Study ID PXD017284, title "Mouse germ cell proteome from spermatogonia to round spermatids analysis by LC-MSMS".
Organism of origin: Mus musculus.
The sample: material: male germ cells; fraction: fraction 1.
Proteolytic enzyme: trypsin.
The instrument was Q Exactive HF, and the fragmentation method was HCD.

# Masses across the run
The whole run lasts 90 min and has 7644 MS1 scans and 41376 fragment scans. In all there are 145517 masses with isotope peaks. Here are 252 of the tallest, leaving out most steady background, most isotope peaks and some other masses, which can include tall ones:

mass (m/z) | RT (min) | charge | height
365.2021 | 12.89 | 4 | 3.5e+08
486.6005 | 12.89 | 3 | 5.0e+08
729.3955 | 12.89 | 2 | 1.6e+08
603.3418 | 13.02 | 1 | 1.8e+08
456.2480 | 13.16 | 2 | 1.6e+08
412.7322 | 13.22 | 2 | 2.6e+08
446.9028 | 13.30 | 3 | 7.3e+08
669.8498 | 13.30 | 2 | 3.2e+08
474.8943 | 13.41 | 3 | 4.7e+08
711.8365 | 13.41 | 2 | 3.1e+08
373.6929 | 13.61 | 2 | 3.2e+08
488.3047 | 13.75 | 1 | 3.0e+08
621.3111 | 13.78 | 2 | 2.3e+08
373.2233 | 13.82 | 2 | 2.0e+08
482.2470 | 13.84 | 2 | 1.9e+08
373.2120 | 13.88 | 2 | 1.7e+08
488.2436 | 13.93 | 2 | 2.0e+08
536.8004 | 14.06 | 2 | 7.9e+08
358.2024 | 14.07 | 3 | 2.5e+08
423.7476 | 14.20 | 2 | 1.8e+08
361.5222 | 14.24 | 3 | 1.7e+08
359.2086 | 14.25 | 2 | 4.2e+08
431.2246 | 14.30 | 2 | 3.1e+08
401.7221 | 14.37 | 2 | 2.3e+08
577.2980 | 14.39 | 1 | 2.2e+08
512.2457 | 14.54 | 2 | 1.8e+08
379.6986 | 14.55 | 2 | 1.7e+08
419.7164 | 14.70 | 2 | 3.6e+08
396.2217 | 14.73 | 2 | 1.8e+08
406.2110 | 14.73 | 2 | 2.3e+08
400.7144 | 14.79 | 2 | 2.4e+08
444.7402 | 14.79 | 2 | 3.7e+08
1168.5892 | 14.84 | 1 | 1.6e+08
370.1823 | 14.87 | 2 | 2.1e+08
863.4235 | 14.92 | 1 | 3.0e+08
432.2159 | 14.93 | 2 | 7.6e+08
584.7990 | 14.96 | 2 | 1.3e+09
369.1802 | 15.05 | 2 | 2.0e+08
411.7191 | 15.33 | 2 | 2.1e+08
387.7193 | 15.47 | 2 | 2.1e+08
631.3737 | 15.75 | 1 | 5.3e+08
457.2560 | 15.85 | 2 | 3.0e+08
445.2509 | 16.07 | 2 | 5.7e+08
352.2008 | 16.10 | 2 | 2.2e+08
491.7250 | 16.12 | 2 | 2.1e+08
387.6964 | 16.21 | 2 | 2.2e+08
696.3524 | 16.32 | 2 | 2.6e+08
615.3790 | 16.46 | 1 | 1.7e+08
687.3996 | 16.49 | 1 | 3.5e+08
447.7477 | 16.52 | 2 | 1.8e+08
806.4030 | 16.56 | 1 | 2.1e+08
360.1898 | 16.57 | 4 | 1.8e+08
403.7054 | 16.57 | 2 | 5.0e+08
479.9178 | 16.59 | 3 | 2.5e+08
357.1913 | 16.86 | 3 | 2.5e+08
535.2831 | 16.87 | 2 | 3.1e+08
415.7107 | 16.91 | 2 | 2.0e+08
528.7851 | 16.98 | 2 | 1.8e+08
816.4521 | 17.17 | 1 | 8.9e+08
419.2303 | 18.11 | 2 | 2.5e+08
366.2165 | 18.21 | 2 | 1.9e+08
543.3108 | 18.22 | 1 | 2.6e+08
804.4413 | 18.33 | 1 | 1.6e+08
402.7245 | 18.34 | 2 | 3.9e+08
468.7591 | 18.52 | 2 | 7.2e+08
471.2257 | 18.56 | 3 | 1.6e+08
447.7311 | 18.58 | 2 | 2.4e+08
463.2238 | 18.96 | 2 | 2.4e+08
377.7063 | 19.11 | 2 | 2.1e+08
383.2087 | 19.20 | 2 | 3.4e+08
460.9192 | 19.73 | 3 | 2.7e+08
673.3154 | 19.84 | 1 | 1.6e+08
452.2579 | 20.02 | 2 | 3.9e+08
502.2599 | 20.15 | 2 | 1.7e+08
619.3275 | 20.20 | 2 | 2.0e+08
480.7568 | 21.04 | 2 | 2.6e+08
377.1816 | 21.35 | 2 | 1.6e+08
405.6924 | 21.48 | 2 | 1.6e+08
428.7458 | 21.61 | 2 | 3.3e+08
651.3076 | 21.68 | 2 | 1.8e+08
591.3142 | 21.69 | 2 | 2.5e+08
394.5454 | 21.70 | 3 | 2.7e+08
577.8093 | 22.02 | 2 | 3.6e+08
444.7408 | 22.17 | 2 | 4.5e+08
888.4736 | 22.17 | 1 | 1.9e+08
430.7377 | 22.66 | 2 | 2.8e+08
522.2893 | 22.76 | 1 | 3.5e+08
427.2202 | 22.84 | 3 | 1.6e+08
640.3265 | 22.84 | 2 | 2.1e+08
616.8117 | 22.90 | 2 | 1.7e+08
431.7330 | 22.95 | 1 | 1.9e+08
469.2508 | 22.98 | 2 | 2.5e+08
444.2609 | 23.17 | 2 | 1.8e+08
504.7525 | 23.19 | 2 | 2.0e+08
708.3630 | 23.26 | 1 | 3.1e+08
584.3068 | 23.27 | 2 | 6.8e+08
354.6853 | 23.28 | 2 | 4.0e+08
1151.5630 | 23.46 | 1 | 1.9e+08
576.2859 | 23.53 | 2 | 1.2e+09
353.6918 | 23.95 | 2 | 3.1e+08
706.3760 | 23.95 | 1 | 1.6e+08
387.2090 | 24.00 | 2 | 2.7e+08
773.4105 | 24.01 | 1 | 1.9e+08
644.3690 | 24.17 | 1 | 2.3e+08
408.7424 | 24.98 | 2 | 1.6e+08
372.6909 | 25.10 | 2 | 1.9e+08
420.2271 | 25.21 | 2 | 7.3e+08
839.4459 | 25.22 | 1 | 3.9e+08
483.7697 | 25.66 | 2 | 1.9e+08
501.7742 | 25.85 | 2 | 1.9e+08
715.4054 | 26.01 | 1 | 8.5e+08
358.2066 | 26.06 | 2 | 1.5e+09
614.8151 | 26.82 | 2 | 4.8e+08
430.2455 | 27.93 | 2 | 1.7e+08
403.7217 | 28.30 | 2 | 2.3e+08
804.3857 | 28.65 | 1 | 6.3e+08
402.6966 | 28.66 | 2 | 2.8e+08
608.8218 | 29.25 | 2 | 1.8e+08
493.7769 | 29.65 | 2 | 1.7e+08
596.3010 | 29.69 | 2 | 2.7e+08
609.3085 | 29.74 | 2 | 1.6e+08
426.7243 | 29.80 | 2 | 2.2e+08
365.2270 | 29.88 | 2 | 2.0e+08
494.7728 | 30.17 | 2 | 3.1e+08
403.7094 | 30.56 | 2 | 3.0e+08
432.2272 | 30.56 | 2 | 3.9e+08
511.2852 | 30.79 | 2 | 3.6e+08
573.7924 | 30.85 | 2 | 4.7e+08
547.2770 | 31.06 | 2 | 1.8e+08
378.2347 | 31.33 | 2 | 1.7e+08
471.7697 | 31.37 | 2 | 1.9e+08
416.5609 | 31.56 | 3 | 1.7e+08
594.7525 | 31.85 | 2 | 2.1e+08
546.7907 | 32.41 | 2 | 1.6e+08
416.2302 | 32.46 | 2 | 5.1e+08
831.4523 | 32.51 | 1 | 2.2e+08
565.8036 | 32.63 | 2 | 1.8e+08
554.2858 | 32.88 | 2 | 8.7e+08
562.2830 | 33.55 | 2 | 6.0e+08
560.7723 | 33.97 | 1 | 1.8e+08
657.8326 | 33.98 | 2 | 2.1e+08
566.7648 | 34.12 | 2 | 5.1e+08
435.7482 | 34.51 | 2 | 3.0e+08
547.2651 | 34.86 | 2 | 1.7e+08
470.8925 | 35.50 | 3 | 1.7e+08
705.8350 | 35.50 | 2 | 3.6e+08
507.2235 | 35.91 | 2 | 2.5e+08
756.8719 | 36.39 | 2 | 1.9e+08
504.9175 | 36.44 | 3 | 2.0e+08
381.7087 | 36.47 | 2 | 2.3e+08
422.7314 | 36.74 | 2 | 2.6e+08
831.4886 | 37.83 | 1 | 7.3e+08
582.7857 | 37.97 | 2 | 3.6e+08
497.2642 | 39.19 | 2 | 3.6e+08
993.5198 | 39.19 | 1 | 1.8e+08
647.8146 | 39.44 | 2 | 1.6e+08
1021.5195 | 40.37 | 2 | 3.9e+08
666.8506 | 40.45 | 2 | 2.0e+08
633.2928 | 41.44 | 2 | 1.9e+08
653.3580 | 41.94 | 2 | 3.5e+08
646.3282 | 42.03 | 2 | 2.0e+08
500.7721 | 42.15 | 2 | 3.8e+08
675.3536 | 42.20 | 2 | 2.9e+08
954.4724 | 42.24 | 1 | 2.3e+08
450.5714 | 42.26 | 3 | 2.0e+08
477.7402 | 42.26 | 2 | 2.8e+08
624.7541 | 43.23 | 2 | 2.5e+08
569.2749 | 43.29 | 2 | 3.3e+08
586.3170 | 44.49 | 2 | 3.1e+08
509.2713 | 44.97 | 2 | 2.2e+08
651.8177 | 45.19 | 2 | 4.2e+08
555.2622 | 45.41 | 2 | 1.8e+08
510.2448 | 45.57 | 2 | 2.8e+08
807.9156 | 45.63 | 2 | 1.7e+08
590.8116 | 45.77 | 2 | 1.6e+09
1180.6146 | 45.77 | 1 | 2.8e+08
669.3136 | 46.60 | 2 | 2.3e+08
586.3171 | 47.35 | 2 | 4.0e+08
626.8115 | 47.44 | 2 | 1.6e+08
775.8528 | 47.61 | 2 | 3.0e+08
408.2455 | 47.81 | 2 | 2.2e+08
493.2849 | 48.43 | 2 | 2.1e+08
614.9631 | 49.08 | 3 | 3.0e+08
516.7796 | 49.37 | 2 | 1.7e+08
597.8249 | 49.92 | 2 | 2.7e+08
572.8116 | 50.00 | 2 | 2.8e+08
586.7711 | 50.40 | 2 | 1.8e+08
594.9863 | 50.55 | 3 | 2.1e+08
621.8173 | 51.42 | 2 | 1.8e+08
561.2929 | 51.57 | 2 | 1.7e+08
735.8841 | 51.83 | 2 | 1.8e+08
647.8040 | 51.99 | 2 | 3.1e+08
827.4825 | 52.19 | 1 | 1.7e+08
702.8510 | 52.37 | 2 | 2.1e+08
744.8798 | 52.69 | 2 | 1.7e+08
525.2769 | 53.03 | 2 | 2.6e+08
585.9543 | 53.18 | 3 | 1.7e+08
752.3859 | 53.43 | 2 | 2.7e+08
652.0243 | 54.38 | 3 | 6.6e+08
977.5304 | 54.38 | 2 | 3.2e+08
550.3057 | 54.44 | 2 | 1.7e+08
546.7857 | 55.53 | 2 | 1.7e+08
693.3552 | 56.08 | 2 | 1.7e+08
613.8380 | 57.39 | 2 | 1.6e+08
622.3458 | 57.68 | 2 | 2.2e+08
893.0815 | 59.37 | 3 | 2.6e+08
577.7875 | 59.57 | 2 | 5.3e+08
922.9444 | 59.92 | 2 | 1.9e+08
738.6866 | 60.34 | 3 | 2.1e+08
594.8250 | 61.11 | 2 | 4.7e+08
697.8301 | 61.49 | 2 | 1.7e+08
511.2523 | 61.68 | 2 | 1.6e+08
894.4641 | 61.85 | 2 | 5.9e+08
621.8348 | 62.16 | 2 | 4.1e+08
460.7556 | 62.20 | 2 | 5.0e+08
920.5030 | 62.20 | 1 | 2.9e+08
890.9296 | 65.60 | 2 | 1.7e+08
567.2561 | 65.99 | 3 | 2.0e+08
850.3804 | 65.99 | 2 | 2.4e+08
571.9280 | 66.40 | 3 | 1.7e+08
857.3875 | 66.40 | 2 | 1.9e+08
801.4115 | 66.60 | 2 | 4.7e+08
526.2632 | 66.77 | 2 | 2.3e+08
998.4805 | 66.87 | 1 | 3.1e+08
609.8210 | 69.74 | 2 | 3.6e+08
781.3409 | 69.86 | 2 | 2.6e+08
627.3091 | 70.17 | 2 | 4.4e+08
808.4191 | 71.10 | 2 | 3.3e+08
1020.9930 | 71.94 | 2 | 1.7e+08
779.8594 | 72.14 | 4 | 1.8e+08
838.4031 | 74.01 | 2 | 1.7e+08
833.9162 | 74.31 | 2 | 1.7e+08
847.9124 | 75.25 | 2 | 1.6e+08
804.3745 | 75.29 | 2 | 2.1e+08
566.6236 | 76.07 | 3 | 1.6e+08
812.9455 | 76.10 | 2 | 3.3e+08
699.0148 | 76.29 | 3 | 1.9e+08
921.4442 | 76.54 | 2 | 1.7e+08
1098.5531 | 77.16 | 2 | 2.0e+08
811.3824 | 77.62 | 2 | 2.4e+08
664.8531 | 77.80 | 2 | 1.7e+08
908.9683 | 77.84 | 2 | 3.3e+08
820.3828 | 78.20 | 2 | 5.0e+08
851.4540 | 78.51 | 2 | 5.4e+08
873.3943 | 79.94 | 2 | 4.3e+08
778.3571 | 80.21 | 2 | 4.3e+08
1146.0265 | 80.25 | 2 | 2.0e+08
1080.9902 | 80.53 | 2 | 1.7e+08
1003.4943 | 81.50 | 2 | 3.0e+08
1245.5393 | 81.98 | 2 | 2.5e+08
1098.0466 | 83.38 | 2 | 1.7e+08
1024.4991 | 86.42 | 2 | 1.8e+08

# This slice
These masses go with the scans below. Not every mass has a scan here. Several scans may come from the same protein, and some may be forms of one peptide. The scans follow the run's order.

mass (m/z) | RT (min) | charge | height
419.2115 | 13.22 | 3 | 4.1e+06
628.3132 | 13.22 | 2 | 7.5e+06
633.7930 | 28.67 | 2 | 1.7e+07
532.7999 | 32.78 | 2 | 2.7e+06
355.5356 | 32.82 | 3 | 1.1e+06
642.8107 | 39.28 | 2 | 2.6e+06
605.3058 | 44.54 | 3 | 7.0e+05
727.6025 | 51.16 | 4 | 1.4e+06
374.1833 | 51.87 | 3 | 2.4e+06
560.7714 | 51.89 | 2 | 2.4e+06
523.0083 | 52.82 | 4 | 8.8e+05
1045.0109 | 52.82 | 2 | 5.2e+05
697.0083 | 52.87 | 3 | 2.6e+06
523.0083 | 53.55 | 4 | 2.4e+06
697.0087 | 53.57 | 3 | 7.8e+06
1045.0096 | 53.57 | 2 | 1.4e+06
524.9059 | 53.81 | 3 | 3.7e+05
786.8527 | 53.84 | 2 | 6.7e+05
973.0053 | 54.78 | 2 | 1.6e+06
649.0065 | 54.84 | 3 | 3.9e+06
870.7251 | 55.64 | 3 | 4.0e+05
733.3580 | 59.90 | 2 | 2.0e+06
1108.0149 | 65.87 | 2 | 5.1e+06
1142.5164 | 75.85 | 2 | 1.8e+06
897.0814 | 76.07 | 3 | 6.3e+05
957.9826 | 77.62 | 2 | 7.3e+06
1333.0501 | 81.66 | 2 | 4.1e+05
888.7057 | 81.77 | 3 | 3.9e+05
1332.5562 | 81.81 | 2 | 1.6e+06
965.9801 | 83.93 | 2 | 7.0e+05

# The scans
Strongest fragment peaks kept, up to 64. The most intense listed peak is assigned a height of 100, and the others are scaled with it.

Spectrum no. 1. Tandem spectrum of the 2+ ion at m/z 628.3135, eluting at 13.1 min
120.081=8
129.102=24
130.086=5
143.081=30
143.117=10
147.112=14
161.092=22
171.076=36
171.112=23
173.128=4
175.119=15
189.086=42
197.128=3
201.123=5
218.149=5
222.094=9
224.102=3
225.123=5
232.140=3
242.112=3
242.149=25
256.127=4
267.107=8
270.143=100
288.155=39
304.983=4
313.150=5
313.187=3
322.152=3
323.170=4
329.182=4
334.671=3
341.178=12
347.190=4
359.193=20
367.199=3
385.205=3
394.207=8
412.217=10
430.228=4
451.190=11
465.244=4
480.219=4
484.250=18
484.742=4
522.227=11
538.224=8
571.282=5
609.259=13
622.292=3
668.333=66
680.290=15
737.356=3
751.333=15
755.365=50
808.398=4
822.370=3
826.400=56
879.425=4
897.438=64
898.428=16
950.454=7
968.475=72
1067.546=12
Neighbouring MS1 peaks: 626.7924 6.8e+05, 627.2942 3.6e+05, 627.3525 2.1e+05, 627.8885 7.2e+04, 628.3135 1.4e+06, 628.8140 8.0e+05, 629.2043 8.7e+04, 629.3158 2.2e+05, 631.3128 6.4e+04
Peaks accounted for: 129.10 = y1-H2O | 130.09 = y1-NH3 | 143.08 = internal AA | 143.12 = internal VA-CO | 147.11 = y1 | 161.09 = a2 | 171.08 = b2-H2O | 171.11 = internal VA | 189.09 = b2 | 201.12 = y2-NH3 | 218.15 = y2 | 242.15 = internal VAA | 256.13 = internal ASP | 267.11 = internal HE | 270.14 = b3-H2O | 288.16 = b3 | 313.19 = internal VAAA | 322.15 = internal PSH | 329.18 = y3-H2O | 334.67 = y6 2+ | 341.18 = b4-H2O | 347.19 = y3 | 359.19 = b4 | 412.22 = b5-H2O | 430.23 = b5 | 451.19 = internal PSHE | 484.25 = y4 | 484.74 = y10 2+ | 522.23 = internal PSHEA | 571.28 = y5 | 668.33 = y6 | 737.36 = y7-H2O | 755.37 = y7 | 808.40 = y8-H2O | 826.40 = y8 | 879.43 = y9-H2O | 897.44 = y9 | 968.48 = y10 | 1067.55 = y11
Possible identities:
1. STVAAASPSHEAK (confident, 99%)
Protein: Acyl-Coenzyme A dehydrogenase family, member 12 (Acad12, D3Z7X0)

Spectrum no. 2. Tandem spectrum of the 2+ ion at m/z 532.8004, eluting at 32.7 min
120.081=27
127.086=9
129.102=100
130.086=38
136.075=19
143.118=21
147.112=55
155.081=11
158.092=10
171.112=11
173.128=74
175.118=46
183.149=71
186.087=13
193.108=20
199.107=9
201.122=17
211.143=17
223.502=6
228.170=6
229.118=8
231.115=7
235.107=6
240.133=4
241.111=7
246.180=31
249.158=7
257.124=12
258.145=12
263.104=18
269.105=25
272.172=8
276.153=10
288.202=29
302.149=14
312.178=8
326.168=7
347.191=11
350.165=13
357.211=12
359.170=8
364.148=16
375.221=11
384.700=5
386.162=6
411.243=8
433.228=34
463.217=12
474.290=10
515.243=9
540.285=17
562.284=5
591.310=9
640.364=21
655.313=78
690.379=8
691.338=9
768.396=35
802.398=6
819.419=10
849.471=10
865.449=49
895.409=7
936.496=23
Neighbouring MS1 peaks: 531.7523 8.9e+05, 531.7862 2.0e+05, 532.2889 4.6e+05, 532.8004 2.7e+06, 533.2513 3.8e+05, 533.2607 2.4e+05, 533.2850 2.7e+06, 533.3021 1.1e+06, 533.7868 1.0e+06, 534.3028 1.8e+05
Peaks accounted for: 120.08 = imm(F) | 129.10 = y1-H2O | 130.09 = y1-NH3 | 147.11 = y1 | 199.11 = b2-NH3 | 228.17 = y2-H2O | 246.18 = y2 | 357.21 = y3-H2O | 364.15 = internal SEF | 375.22 = y3 | 463.22 = internal SEFV | 474.29 = y4 | 591.31 = b5 | 690.38 = b6 | 802.40 = b7-NH3 | 819.42 = b7 | 849.47 = y7 | 936.50 = y8
Possible identities:
1. KSEFVVEVK (confident, 99%)
Protein: Cell surface glycoprotein MUC18 (Mcam, Q8R2Y2)
Another precursor seems to contribute: SLPIDEVHR [z=2] - 175.12 = y1 | 201.12 = b2 | 312.18 = y2 | 411.24 = y3 | 540.29 = y4 | 655.31 = y5 | 768.40 = y6 | 865.45 = y7

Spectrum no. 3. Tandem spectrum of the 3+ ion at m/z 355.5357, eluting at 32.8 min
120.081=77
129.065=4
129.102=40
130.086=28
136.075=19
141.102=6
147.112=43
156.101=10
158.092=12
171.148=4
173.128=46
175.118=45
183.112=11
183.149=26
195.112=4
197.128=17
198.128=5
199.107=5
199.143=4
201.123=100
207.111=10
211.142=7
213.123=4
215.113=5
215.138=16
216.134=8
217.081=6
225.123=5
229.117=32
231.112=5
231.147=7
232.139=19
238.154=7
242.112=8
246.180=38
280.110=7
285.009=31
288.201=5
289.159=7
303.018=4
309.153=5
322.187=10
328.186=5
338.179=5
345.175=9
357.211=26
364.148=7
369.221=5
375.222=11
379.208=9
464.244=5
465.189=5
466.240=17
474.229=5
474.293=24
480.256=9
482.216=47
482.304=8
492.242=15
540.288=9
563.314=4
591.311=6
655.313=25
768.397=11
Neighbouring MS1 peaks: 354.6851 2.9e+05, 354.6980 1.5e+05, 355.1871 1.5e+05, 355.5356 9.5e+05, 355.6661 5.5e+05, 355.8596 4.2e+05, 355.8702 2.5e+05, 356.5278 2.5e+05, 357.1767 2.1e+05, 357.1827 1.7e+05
Same neutral mass as scan 2, at another charge and at about the same time. Shared peaks include that scan's b5, y1, y2, y3 and y4.
Peaks accounted for: 120.08 = imm(F) | 129.10 = y1-H2O | 130.09 = y1-NH3 | 147.11 = y1 | 199.11 = b2-NH3 | 216.13 = b2 | 246.18 = y2 | 328.19 = internal VVE | 345.18 = b3 | 357.21 = y3-H2O | 364.15 = internal SEF | 375.22 = y3 | 474.23 = b4-H2O | 474.29 = y4 | 492.24 = b4 | 563.31 = a5 | 591.31 = b5
Possible identities:
1. KSEFVVEVK (confident, 99%)
Protein: Cell surface glycoprotein MUC18 (Mcam, Q8R2Y2)

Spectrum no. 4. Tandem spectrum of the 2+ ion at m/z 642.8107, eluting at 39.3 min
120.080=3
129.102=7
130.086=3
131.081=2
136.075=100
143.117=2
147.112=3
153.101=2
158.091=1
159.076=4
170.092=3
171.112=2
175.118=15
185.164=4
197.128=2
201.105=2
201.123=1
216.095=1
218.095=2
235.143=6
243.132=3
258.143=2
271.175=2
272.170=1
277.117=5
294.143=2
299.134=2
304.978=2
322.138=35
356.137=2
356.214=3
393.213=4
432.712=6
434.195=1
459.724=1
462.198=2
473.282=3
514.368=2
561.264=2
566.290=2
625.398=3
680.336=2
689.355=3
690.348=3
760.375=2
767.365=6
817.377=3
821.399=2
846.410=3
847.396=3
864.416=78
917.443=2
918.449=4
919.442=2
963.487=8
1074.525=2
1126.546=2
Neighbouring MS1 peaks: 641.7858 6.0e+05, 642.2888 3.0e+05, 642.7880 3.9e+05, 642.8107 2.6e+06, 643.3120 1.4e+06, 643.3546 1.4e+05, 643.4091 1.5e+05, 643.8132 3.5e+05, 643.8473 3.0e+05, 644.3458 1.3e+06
Peaks accounted for: 131.08 = a2 | 136.08 = imm(Y) | 158.09 = y1-NH3 | 159.08 = b2 | 175.12 = y1 | 197.13 = internal VP | 294.14 = a3 | 299.13 = internal PSN | 322.14 = b3 | 432.71 = y7 2+ | 462.20 = internal PSNY | 561.26 = internal PSNYV | 566.29 = y4 | 680.34 = y5 | 767.37 = y6 | 846.41 = y7-H2O | 847.40 = y7-NH3 | 864.42 = y7 | 963.49 = y8 | 1126.55 = y9
Possible identities:
1. TGYVPSNYVER (confident, 99%)
Protein: Cytoplasmic protein NCK2 (Nck2, O55033)

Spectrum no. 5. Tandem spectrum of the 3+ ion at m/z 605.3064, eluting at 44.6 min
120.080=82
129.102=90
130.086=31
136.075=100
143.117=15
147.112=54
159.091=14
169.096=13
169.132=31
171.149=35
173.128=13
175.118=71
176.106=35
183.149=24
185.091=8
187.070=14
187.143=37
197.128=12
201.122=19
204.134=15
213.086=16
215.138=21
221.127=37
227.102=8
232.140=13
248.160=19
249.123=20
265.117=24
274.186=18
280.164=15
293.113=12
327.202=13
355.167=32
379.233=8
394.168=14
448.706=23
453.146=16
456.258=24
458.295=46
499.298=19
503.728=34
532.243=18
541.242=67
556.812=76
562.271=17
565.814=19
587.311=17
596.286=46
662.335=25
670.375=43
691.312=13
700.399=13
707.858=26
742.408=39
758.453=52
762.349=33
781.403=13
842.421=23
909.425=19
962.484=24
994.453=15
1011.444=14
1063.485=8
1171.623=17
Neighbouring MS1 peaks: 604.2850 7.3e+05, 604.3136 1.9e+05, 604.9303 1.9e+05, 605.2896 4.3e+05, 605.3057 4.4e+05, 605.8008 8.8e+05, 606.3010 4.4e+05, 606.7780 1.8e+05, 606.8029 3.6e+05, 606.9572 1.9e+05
Peaks accounted for: 136.08 = imm(Y) | 169.13 = b3-H2O 2+ | 175.12 = y1 | 562.27 = y4 | 691.31 = y5 | 762.35 = y6 | 842.42 = b7
Possible identities:
1. KILEDENPLAEYHSR (probable, 90%)
Protein: Activating signal cointegrator 1 (Trip4, Q9QXN3)

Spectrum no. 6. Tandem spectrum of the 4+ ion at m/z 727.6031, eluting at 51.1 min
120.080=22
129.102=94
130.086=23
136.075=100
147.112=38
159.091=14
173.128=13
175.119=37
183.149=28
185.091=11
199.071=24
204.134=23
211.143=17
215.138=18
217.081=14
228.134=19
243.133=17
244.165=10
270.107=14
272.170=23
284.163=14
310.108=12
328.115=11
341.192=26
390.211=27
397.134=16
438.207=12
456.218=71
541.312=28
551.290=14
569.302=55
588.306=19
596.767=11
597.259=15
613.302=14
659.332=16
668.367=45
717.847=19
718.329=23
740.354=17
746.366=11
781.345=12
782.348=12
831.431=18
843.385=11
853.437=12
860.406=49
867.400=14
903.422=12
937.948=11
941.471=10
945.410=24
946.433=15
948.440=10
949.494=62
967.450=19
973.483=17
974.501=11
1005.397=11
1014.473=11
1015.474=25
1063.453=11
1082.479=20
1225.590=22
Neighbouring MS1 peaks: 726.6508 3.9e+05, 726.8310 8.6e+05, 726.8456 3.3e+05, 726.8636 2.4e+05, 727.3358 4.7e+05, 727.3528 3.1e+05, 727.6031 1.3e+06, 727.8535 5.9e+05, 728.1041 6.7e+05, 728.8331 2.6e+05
Peaks accounted for: 129.10 = y1-H2O | 130.09 = y1-NH3 | 136.08 = imm(Y) | 147.11 = y1 | 211.14 = b2-NH3 | 215.14 = internal IE-CO | 228.13 = b5-H2O 2+ | 243.13 = internal IE | 341.19 = y3 | 438.21 = y4-H2O | 456.22 = y4 | 569.30 = y5 | 659.33 = b7 | 668.37 = y6 | 746.37 = b8 | 831.43 = y7 | 843.39 = b9-NH3 | 860.41 = b9 | 937.95 = b18 2+ | 967.45 = y17 2+ | 973.48 = b10 | 1015.47 = y9-NH3
Possible identities:
1. KVASSDASNIEASIKEEDNSYVIN(deam)GHK isolated at M+1 (probable, 90%)
Protein: Acyl-Coenzyme A dehydrogenase family, member 12 (Acad12, D3Z7X0)

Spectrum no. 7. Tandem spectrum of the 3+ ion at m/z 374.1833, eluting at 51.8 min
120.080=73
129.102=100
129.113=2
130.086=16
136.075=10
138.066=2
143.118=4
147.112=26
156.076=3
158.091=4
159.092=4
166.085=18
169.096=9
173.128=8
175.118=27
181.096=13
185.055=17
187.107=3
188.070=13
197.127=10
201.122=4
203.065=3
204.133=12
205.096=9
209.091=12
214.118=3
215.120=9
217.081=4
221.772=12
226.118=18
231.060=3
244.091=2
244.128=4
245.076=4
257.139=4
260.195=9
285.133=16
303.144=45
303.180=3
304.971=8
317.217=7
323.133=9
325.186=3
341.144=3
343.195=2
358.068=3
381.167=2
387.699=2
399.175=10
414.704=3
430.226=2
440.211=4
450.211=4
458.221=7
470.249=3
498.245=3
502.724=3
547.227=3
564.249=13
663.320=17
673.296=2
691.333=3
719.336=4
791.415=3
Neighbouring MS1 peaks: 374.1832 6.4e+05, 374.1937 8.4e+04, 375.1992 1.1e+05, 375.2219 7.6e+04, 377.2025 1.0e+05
Peaks accounted for: 120.08 = imm(F) | 166.09 = y1 | 187.11 = a2 | 285.13 = y2-H2O | 303.14 = y2 | 343.20 = internal DKV | 387.70 = y6-NH3 2+ | 399.18 = internal NFH | 430.23 = a4 | 440.21 = b4-H2O | 450.21 = y3 | 458.22 = b4 | 498.25 = internal VNFH | 502.72 = y8-NH3 2+ | 547.23 = y4-NH3 | 564.25 = y4 | 663.32 = y5 | 791.42 = y6
Possible identities:
1. VDDKVNFHF (confident, 99%)
Protein: Ubiquitin carboxyl-terminal hydrolase isozyme L1 (Uchl1, Q9R0P9)

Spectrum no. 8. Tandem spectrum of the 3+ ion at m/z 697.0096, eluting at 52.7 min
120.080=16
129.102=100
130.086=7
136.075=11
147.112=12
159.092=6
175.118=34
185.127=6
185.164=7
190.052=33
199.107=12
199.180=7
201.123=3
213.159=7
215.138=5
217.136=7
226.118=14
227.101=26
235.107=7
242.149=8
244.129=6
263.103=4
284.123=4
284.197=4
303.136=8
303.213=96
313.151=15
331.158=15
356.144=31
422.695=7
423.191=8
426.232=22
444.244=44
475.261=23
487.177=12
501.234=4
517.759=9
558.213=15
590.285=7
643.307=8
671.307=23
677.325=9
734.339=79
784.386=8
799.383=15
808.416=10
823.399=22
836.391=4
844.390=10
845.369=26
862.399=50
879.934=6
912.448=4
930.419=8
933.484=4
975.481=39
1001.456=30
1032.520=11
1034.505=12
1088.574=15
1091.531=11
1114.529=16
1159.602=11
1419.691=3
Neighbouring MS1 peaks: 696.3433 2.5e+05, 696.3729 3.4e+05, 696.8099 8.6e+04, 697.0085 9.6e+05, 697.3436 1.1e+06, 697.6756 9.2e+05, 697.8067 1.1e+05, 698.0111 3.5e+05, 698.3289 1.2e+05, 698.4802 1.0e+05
Peaks accounted for: 175.12 = y1 | 185.13 = internal AL | 199.11 = internal PE-CO | 227.10 = internal PE | 242.15 = internal LQ | 244.13 = internal DK | 303.21 = y2 | 313.15 = b3-H2O | 331.16 = b3 | 356.14 = internal PEE | 422.70 = y8-H2O 2+ | 423.19 = y8-NH3 2+ | 426.23 = b4-H2O | 444.24 = b4 | 475.26 = y4 | 501.23 = b9 2+ | 590.29 = y5 | 671.31 = internal PEEMAL | 677.33 = y6 | 734.34 = y7 | 799.38 = b7 | 823.40 = y15 2+ | 836.39 = b16 2+ | 844.39 = y8-H2O | 845.37 = y8-NH3 | 862.40 = y8 | 879.93 = y16 2+ | 930.42 = b8 | 975.48 = y9 | 1001.46 = b9 | 1088.57 = y10 | 1159.60 = y11 | 1419.69 = y13
Possible identities:
1. SDKLPEEMALLQGSN(deam)GDKR (confident, 99%)
Protein: Cell surface glycoprotein MUC18 (Mcam, Q8R2Y2)

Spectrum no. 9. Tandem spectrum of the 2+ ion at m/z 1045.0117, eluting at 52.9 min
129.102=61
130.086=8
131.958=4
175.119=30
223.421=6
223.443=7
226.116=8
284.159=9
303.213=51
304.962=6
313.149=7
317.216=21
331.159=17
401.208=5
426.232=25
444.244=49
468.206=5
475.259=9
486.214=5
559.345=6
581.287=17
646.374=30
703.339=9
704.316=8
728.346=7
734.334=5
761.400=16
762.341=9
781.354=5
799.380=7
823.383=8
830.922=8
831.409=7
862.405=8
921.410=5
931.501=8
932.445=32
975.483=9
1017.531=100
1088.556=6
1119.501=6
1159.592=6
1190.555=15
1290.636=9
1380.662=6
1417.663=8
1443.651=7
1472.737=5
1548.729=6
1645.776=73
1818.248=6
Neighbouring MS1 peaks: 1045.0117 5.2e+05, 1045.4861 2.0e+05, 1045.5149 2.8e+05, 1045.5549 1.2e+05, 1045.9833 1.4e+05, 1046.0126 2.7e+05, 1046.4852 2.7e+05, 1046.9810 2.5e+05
The same neutral mass as scan 8, in a different charge state and at about the same time. Shared peaks include that scan's y2, y4, y7, y8, y9, y10, y11 and y15 2+.
Peaks accounted for: 175.12 = y1 | 303.21 = y2 | 313.15 = b3-H2O | 331.16 = b3 | 401.21 = y3-NH3 | 426.23 = b4-H2O | 444.24 = b4 | 475.26 = y4 | 734.33 = y7 | 781.35 = b7-H2O | 799.38 = b7 | 823.38 = y15 2+ | 862.41 = y8 | 975.48 = y9 | 1088.56 = y10 | 1159.59 = y11 | 1290.64 = y12 | 1548.73 = y14 | 1645.78 = y15
Possible identities:
1. SDKLPEEMALLQGSN(deam)GDKR (probable, 95%)
Protein: Cell surface glycoprotein MUC18 (Mcam, Q8R2Y2)

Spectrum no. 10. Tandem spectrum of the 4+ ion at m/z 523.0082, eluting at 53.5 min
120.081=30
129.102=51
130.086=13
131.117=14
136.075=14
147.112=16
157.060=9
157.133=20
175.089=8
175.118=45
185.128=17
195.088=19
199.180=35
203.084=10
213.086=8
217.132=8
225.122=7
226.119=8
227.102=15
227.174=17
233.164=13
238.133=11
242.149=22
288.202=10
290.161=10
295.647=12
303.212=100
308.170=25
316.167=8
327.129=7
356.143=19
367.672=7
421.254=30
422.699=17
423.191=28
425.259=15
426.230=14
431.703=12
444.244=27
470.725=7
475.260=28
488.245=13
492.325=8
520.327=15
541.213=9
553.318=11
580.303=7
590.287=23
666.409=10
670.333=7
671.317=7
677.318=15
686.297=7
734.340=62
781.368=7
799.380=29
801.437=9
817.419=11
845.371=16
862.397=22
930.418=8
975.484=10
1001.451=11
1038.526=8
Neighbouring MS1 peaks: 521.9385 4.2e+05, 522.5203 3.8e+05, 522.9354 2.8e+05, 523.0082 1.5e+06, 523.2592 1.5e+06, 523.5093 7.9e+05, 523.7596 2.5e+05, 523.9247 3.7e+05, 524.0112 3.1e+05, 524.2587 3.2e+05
The same neutral mass as scan 8, in a different charge state. The peaks in common include scan 8's y1, y2, y4, y5, y6, y7, y8 and y9.
Peaks accounted for: 157.13 = internal AL-CO | 175.09 = internal MA-CO | 175.12 = y1 | 185.13 = internal AL | 199.18 = internal LL-CO | 203.08 = internal MA | 227.10 = internal PE | 227.17 = internal LL | 238.13 = y4 2+ | 242.15 = internal LQ | 295.65 = y5 2+ | 303.21 = y2 | 316.17 = internal MAL | 356.14 = internal PEE | 367.67 = y7 2+ | 422.70 = y8-H2O 2+ | 423.19 = y8-NH3 2+ | 426.23 = b4-H2O | 431.70 = y8 2+ | 444.24 = b4 | 475.26 = y4 | 488.25 = y9 2+ | 580.30 = y11 2+ | 590.29 = y5 | 670.33 = b6 | 677.32 = y6 | 734.34 = y7 | 781.37 = b7-H2O | 799.38 = b7 | 845.37 = y8-NH3 | 862.40 = y8 | 930.42 = b8 | 975.48 = y9 | 1001.45 = b9
Possible identities:
1. SDKLPEEMALLQGSN(deam)GDKR (confident, 99%)
Protein: Cell surface glycoprotein MUC18 (Mcam, Q8R2Y2)

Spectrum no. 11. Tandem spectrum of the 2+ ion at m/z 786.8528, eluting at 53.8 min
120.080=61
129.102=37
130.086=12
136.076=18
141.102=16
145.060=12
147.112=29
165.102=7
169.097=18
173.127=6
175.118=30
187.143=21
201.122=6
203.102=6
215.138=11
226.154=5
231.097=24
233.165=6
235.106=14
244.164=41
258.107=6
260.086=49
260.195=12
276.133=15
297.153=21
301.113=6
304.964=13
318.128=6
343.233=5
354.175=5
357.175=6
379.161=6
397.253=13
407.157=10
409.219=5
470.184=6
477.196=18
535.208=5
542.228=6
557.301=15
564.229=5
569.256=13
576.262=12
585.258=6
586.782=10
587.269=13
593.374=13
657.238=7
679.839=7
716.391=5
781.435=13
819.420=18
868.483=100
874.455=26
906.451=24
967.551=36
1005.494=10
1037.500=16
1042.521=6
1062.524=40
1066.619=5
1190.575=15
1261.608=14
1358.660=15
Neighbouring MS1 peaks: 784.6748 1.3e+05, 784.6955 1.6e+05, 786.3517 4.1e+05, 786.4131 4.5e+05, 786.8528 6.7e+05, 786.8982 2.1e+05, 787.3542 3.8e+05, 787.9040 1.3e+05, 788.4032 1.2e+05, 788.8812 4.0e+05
Peaks accounted for: 120.08 = imm(F) | 129.10 = y1-H2O | 130.09 = y1-NH3 | 136.08 = imm(Y) | 145.06 = b2 | 147.11 = y1 | 226.15 = y2-H2O | 244.16 = y2 | 260.09 = b3 | 343.23 = y3 | 379.16 = a4 | 407.16 = b4 | 477.20 = internal PYTD | 535.21 = b5 | 576.26 = internal PYTDV | 819.42 = y7 | 906.45 = y8 | 1037.50 = y9
Possible identities:
1. SGDFQMSPYTDVPK isolated at M+1 (confident, 99%)
Protein: Protein HEG homolog 1 (Heg1, E9Q7X6)

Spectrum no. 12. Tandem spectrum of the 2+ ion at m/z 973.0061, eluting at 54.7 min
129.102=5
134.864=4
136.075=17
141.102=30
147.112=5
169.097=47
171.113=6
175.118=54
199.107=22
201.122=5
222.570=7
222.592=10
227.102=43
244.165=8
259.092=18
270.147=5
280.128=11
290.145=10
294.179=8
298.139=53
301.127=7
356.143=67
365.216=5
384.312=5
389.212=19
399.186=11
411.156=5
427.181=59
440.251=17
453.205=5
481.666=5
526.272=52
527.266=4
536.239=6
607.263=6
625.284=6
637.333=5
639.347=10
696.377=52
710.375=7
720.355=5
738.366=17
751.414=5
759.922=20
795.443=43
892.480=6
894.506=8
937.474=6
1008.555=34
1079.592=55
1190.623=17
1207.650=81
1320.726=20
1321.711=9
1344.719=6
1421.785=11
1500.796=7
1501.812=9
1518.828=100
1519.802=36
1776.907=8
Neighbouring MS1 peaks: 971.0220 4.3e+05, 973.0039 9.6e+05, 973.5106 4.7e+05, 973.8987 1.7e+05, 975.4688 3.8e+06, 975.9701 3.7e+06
Peaks accounted for: 141.10 = a2 | 169.10 = b2 | 171.11 = internal GI | 175.12 = y1 | 199.11 = internal PT | 227.10 = internal PE | 259.09 = internal EE | 270.15 = a3 | 280.13 = b3-H2O | 290.15 = y2 | 298.14 = b3 | 356.14 = internal PEE | 389.21 = y3 | 399.19 = a4 | 427.18 = b4 | 440.25 = internal PTIQ | 526.27 = y4 | 607.26 = b6-H2O | 625.28 = b6 | 639.35 = y5 | 696.38 = y6 | 720.36 = b7-H2O | 738.37 = b7 | 751.41 = y14-NH3 2+ | 759.92 = y14 2+ | 795.44 = y7 | 894.51 = y8 | 1008.56 = y9 | 1079.59 = y10 | 1190.62 = y11-NH3 | 1207.65 = y11 | 1320.73 = y12 | 1421.79 = y13 | 1501.81 = y14-NH3 | 1518.83 = y14 | 1776.91 = y16
Possible identities:
1. APEEPTIQANVVGIHVDR (confident, 99%)
Protein: Cell surface glycoprotein MUC18 (Mcam, Q8R2Y2)

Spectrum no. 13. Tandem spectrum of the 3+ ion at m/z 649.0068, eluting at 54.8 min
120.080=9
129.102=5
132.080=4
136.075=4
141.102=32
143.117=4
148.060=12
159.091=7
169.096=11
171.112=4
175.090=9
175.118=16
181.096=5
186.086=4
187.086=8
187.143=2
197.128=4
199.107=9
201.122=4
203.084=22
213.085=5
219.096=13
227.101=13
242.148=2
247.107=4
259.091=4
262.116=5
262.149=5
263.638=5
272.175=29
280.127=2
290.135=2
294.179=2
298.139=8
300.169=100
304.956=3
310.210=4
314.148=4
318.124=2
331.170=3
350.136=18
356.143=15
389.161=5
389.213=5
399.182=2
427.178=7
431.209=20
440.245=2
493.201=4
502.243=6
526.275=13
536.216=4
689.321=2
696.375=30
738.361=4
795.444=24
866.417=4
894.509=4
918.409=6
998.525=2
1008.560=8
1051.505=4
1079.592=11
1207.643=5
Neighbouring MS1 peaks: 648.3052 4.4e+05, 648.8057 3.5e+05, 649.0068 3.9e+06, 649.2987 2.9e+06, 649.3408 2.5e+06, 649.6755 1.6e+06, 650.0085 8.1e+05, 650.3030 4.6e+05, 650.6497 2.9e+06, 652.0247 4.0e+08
The same neutral mass as scan 12, at another charge and at about the same time. The peaks in common include that scan's y3, y4, y6, y7, y8, y9, y10 and y11.
Peaks accounted for: 141.10 = a2 | 169.10 = b2 | 175.12 = y1 | 263.64 = y4 2+ | 280.13 = b3-H2O | 298.14 = b3 | 356.14 = internal PEE | 389.21 = y3 | 427.18 = b4 | 440.25 = internal PTIQ | 526.28 = y4 | 696.38 = y6 | 738.36 = b7 | 795.44 = y7 | 866.42 = b8 | 894.51 = y8 | 1008.56 = y9 | 1051.51 = b10 | 1079.59 = y10 | 1207.64 = y11
Possible identities:
1. APEEPTIQANVVGIHVDR (confident, 99%)
Protein: Cell surface glycoprotein MUC18 (Mcam, Q8R2Y2)

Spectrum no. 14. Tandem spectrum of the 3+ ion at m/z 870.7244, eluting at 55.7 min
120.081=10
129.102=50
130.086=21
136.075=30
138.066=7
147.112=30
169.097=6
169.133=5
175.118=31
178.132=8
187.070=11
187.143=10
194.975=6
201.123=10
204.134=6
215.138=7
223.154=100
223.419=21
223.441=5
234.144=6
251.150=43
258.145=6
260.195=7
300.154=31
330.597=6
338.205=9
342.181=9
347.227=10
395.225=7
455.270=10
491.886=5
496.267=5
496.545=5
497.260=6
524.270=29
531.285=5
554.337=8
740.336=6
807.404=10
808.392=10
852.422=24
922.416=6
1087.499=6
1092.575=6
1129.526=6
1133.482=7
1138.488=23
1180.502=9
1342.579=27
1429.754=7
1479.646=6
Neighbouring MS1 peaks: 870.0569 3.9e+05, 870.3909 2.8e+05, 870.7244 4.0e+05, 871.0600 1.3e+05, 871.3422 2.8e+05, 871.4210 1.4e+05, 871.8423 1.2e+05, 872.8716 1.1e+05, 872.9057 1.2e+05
Peaks accounted for: 120.08 = imm(F) | 136.08 = imm(Y) | 175.12 = y1 | 187.07 = internal GE | 223.15 = a2 | 251.15 = b2 | 300.15 = internal IGE | 531.29 = y4 | 740.34 = y12 2+ | 807.40 = y6 | 922.42 = y7 | 1129.53 = b10 | 1138.49 = y9 | 1342.58 = y11 | 1479.65 = y12
Possible identities:
1. HIGELYSNSQHGFSEDFEEVQR isolated at M+2 (probable, 90%)
Protein: Receptor-type tyrosine-protein phosphatase gamma (Ptprg, Q05909)

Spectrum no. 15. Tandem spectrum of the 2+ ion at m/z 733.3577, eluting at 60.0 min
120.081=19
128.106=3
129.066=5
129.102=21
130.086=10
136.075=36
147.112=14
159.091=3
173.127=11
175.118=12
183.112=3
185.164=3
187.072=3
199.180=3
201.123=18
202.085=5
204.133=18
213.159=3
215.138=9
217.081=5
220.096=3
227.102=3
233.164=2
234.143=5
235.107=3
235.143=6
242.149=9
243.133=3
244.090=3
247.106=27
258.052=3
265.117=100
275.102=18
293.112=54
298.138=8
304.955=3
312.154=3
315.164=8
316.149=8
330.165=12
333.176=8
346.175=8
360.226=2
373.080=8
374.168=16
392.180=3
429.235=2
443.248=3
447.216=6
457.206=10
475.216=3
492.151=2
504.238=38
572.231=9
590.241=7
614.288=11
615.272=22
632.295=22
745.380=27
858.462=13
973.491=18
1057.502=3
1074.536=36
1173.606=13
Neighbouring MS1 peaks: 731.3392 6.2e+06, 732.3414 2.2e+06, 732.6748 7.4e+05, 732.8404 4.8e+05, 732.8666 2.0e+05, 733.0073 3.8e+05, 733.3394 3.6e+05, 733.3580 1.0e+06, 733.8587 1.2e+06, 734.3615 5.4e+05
Peaks accounted for: 129.10 = y1-H2O | 130.09 = y1-NH3 | 136.08 = imm(Y) | 147.11 = y1 | 173.13 = internal VT-CO | 183.11 = internal VT-H2O | 187.07 = internal EG | 201.12 = internal VT | 204.13 = y2 | 217.08 = internal TD | 242.15 = internal LQ | 244.09 = internal NE | 265.12 = a2 | 275.10 = b2-H2O | 293.11 = b2 | 312.15 = internal TDL-H2O | 315.16 = y3-H2O | 316.15 = y3-NH3 | 330.17 = internal TDL | 333.18 = y3 | 374.17 = b3-H2O | 392.18 = b3 | 429.24 = internal VTDL | 443.25 = internal TDLL | 447.22 = y4 | 475.22 = b4-H2O | 504.24 = y5 | 590.24 = b5-H2O | 614.29 = y6-H2O | 615.27 = y6-NH3 | 632.30 = y6 | 745.38 = y7 | 858.46 = y8 | 973.49 = y9 | 1057.50 = y10-NH3 | 1074.54 = y10 | 1173.61 = y11
Possible identities:
1. EYVTDLLQGNEGK (confident, 99%)
Protein: Activating signal cointegrator 1 (Trip4, Q9QXN3)

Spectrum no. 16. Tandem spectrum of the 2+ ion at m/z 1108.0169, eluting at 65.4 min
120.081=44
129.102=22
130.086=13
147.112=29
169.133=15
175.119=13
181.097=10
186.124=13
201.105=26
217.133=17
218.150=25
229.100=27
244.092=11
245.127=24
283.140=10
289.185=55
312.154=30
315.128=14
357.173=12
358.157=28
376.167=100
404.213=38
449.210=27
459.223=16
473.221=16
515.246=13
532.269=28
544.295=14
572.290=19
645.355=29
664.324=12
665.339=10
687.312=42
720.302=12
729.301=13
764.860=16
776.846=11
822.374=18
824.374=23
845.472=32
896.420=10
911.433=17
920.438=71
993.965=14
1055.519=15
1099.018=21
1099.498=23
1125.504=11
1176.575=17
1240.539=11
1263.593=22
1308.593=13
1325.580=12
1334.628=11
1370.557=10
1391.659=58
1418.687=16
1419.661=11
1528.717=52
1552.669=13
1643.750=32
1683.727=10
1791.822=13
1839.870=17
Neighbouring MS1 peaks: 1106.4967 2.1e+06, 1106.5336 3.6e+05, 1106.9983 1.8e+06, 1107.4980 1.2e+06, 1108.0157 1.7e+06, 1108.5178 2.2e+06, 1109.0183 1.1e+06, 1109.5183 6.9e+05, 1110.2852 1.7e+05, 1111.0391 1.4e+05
Peaks accounted for: 120.08 = imm(F) | 129.10 = y1-H2O | 130.09 = y1-NH3 | 147.11 = y1 | 201.11 = a2 | 217.13 = internal PF-CO | 218.15 = y2 | 229.10 = b2 | 244.09 = internal QD | 245.13 = internal PF | 289.19 = y3 | 312.15 = internal PVN(deam) | 315.13 = internal QDA | 357.17 = internal LQD | 358.16 = b3-H2O | 376.17 = b3 | 404.21 = y4 | 449.21 = internal PVN(deam)H | 459.22 = internal FPVN(deam) | 473.22 = b4 | 515.25 = y5-NH3 | 532.27 = y5 | 544.30 = a5 | 572.29 = b5 | 645.36 = y6 | 687.31 = b6 | 720.30 = b14-H2O 2+ | 729.30 = b14 2+ | 764.86 = y15 2+ | 776.85 = b15-H2O 2+ | 822.37 = y16 2+ | 824.37 = b7 | 845.47 = y8 | 911.43 = y18-H2O 2+ | 920.44 = y18 2+ | 993.97 = y19 2+ | 1099.02 = precursor-H2O 2+ | 1099.50 = precursor-NH3 2+ | 1176.58 = y11 | 1263.59 = y12 | 1334.63 = y13 | 1370.56 = b13 | 1391.66 = y14 | 1528.72 = y15 | 1552.67 = b15-H2O | 1643.75 = y16 | 1839.87 = y18
Possible identities:
1. MPFPVN(deam)HGASSEDSLLQDAAK (confident, 99%)
Protein: Ubiquitin carboxyl-terminal hydrolase isozyme L1 (Uchl1, Q9R0P9)

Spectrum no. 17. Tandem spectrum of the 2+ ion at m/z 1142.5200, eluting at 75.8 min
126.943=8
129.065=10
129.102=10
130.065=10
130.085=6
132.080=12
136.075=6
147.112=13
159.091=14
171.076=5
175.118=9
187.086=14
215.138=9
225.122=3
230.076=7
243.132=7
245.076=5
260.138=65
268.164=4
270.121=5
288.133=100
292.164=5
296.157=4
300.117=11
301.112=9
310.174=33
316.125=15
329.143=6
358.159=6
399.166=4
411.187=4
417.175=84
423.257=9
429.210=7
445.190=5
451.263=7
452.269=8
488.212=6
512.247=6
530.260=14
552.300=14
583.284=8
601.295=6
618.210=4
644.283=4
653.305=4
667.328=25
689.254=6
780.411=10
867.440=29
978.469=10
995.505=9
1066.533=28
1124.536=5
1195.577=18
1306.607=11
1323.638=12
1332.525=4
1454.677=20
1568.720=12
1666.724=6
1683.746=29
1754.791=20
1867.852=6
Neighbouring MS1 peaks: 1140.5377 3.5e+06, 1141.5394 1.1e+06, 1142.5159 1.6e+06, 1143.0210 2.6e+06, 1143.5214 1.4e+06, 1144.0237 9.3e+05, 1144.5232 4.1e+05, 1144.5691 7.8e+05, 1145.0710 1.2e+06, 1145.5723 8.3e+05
Peaks accounted for: 129.10 = y1-H2O | 130.09 = y1-NH3 | 136.08 = imm(Y) | 147.11 = y1 | 159.09 = imm(W) | 215.14 = internal EL-CO | 225.12 = internal EL-H2O | 230.08 = internal N(deam)N | 243.13 = internal EL | 245.08 = internal DE | 260.14 = a2 | 270.12 = b2-H2O | 288.13 = b2 | 292.16 = y2-H2O | 301.11 = internal AN(deam)N | 310.17 = y2 | 316.13 = internal WE | 329.14 = internal QEA | 358.16 = internal IDE | 399.17 = b3-H2O | 417.18 = b3 | 423.26 = y3 | 429.21 = internal WEL | 445.19 = internal SIDE | 512.25 = b4-H2O | 530.26 = b4 | 552.30 = y4 | 583.28 = b5-H2O | 601.30 = b5 | 667.33 = y5 | 780.41 = y6 | 867.44 = y7 | 978.47 = y8-NH3 | 995.51 = y8 | 1066.53 = y9 | 1195.58 = y10 | 1306.61 = y11-NH3 | 1323.64 = y11 | 1454.68 = y12 | 1568.72 = y13 | 1666.72 = y14-NH3 | 1683.75 = y14 | 1754.79 = y15 | 1867.85 = y16
Possible identities:
1. TWELAN(deam)NMQEAQSIDEIYK (probable, 95%)
Protein: COP9 signalosome complex subunit 5 (Cops5, O35864)

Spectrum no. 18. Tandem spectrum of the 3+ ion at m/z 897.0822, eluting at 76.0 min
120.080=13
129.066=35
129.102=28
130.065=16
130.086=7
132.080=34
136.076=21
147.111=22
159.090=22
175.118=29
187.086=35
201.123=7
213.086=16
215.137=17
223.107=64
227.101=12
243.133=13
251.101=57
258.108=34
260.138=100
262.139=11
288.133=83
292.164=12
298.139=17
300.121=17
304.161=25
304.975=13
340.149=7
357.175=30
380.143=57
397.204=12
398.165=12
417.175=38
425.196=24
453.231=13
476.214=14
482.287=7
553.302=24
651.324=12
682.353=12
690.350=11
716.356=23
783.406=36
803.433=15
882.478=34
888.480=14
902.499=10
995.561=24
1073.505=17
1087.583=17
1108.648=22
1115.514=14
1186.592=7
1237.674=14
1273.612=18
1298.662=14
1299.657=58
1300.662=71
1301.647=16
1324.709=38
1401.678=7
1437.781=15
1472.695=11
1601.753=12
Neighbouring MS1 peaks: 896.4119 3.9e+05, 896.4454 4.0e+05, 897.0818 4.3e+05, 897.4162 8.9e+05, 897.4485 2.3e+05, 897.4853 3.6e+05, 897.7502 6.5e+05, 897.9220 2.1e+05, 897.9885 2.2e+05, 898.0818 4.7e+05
Against scan 17, the neutral mass is about 405.20 Da heavier. The peaks in common include that scan's b2, b3 and y1.
Peaks accounted for: 129.10 = y1-H2O | 130.09 = y1-NH3 | 136.08 = imm(Y) | 147.11 = y1 | 159.09 = imm(W) | 260.14 = a2 | 262.14 = y2 | 288.13 = b2 | 417.18 = b3 | 425.20 = y3 | 553.30 = y4 | 716.36 = y5 | 1073.51 = y8 | 1186.59 = y9 | 1273.61 = y10 | 1401.68 = y11 | 1472.70 = y12 | 1601.75 = y13
Possible identities:
1. TWELANNMQEAQSIDEIYKYDK (confident, 99%)
Protein: COP9 signalosome complex subunit 5 (Cops5, O35864)

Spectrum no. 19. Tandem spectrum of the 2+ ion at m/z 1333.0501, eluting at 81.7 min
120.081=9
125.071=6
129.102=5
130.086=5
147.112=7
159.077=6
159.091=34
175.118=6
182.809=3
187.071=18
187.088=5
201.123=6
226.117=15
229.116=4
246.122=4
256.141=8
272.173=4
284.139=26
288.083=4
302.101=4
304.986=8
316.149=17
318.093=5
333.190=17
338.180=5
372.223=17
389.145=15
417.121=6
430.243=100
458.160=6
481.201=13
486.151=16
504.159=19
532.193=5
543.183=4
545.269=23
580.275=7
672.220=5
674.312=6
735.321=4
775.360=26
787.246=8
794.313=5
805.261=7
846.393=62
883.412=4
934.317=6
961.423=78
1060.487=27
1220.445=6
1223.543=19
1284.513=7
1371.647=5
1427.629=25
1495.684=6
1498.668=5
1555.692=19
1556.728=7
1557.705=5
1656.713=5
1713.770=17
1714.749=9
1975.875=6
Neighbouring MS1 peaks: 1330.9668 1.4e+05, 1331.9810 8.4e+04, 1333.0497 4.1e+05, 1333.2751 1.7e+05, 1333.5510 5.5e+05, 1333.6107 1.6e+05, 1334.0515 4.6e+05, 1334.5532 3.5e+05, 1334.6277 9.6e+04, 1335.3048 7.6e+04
Peaks accounted for: 120.08 = imm(F) | 129.10 = y1-H2O | 130.09 = y1-NH3 | 147.11 = y1 | 159.08 = a2 | 159.09 = imm(W) | 187.07 = b2 | 256.14 = internal PW-CO | 284.14 = internal PW | 302.10 = b3 | 318.09 = internal DDS | 333.19 = y2 | 389.15 = internal DSW | 417.12 = b4 | 430.24 = y3 | 486.15 = b5-H2O | 504.16 = b5 | 545.27 = y4 | 672.22 = b6-H2O | 674.31 = y5 | 775.36 = y6 | 787.25 = b7-H2O | 805.26 = b7 | 846.39 = y7 | 934.32 = b8-H2O | 961.42 = y8 | 1060.49 = y9 | 1220.45 = b12-H2O | 1223.54 = y10 | 1427.63 = y12 | 1498.67 = y13 | 1555.69 = y14 | 1713.77 = y16 | 1975.88 = y18
Possible identities:
1. GEDDSWDFGTGAGFYVN(deam)ATEDPWK (confident, 99%)
Protein: S-formylglutathione hydrolase (Esd, Q9R0P3)

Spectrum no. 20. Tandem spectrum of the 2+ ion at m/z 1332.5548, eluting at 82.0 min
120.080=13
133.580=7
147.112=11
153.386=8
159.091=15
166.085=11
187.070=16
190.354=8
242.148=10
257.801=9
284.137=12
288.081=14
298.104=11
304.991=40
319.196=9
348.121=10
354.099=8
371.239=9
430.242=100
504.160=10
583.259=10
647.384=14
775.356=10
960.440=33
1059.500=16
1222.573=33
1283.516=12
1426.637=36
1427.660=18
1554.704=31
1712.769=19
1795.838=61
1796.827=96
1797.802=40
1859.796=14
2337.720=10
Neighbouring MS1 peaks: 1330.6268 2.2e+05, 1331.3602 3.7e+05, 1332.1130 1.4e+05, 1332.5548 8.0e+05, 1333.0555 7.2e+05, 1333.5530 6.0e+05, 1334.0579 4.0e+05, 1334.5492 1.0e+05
Against scan 19, this peptide measures about 0.99 Da lighter. Shared peaks include that scan's b2, b5, y1, y3 and y6. Moved by the same mass: that scan's y8 to 960.44, y9 to 1059.50, y10 to 1222.57, y12 to 1426.64, y14 to 1554.70.
Peaks accounted for: 120.08 = imm(F) | 147.11 = y1 | 159.09 = imm(W) | 187.07 = b2 | 284.14 = internal PW | 430.24 = y3 | 504.16 = b5 | 775.36 = y6 | 960.44 = y8 | 1059.50 = y9 | 1222.57 = y10 | 1426.64 = y12 | 1554.70 = y14 | 1712.77 = y16
Possible identities:
1. GEDDSWDFGTGAGFYVNATEDPWK (probable, 90%)
Protein: S-formylglutathione hydrolase (Esd, Q9R0P3)

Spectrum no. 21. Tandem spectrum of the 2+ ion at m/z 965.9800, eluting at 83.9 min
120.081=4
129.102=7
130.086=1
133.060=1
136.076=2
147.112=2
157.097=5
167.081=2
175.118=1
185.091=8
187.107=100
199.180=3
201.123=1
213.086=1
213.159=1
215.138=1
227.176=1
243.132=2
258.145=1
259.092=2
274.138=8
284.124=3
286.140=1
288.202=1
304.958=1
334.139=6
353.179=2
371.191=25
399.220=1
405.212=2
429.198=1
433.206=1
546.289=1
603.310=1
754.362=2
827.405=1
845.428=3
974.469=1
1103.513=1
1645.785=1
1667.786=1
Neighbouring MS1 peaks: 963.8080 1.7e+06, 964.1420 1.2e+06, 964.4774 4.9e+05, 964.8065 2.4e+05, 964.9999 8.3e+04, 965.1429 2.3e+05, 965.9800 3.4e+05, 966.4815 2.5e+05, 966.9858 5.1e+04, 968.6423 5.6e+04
Peaks accounted for: 120.08 = imm(F) | 157.10 = internal PS-CO | 167.08 = internal PS-H2O | 185.09 = internal PS | 187.11 = y2 | 213.16 = internal VL | 215.14 = internal TL | 243.13 = internal LE | 258.15 = internal LGS | 259.09 = internal EE | 274.14 = y3 | 286.14 = internal ADV | 334.14 = b3 | 353.18 = y4-H2O | 371.19 = y4 | 399.22 = internal ADVL | 405.21 = a4 | 429.20 = internal GLEE | 433.21 = b4 | 546.29 = b5 | 603.31 = b6 | 845.43 = b8 | 974.47 = b9 | 1103.51 = b10
Possible identities:
1. FADVLGLEEETLGSVPSPA (confident, 99%)
Protein: Ubiquitin carboxyl-terminal hydrolase isozyme L1 (Uchl1, Q9R0P9)

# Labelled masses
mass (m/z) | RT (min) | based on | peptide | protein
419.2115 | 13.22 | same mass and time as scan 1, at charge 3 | STVAAASPSHEAK | Acad12
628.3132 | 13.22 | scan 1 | STVAAASPSHEAK | Acad12
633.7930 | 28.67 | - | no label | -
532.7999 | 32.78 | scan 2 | KSEFVVEVK | Mcam
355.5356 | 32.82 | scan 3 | KSEFVVEVK | Mcam
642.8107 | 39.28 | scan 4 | TGYVPSNYVER | Nck2
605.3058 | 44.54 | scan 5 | KILEDENPLAEYHSR | Trip4
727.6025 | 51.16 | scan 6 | KVASSDASNIEASIKEEDNSYVIN(deam)GHK isolated at M+1 | Acad12
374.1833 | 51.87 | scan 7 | VDDKVNFHF | Uchl1
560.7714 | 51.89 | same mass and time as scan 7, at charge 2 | VDDKVNFHF | Uchl1
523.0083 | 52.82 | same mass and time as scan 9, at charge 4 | SDKLPEEMALLQGSN(deam)GDKR | Mcam
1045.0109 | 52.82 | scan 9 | SDKLPEEMALLQGSN(deam)GDKR | Mcam
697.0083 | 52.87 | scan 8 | SDKLPEEMALLQGSN(deam)GDKR | Mcam
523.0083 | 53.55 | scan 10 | SDKLPEEMALLQGSN(deam)GDKR | Mcam
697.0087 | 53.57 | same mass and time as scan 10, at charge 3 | SDKLPEEMALLQGSN(deam)GDKR | Mcam
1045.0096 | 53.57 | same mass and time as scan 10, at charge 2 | SDKLPEEMALLQGSN(deam)GDKR | Mcam
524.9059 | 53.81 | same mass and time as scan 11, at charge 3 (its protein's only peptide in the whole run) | SGDFQMSPYTDVPK isolated at M+1 | Heg1 (rests on one peptide)
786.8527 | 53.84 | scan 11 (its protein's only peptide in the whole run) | SGDFQMSPYTDVPK isolated at M+1 | Heg1 (rests on one peptide)
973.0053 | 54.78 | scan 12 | APEEPTIQANVVGIHVDR | Mcam
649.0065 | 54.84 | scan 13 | APEEPTIQANVVGIHVDR | Mcam
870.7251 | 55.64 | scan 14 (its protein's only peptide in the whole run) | HIGELYSNSQHGFSEDFEEVQR isolated at M+2 | Ptprg (rests on one peptide)
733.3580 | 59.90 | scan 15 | EYVTDLLQGNEGK | Trip4
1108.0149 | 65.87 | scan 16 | MPFPVN(deam)HGASSEDSLLQDAAK | Uchl1
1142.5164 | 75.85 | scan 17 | TWELAN(deam)NMQEAQSIDEIYK | Cops5
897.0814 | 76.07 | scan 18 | TWELANNMQEAQSIDEIYKYDK | Cops5
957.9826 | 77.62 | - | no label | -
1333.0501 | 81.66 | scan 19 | GEDDSWDFGTGAGFYVN(deam)ATEDPWK | Esd
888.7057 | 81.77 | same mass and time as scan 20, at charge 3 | GEDDSWDFGTGAGFYVNATEDPWK | Esd
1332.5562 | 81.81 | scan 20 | GEDDSWDFGTGAGFYVNATEDPWK | Esd
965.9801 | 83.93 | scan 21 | FADVLGLEEETLGSVPSPA | Uchl1

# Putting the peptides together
- Scans 1 and 6: 2 peptides of Acyl-Coenzyme A dehydrogenase family, member 12 (Acad12, D3Z7X0). These scans cover residues 128-140 and 289-315 of its 555 residues.
- Scans 2, 3, 8, 9, 10, 12 and 13: 3 peptides of Cell surface glycoprotein MUC18 (Mcam, Q8R2Y2). These scans cover residues 137-154 and 607-634 of its 648 residues.
- Scans 5 and 15: 2 peptides of Activating signal cointegrator 1 (Trip4, Q9QXN3). These scans cover residues 47-59 and 334-348 of its 581 residues.
- Scans 7, 16 and 21: 3 peptides of Ubiquitin carboxyl-terminal hydrolase isozyme L1 (Uchl1, Q9R0P9). These scans cover residues 28-46, 154-162 and 179-199 of its 223 residues.
- Scans 17 and 18: 2 peptides of COP9 signalosome complex subunit 5 (Cops5, O35864). These scans cover residues 12-33 of its 334 residues.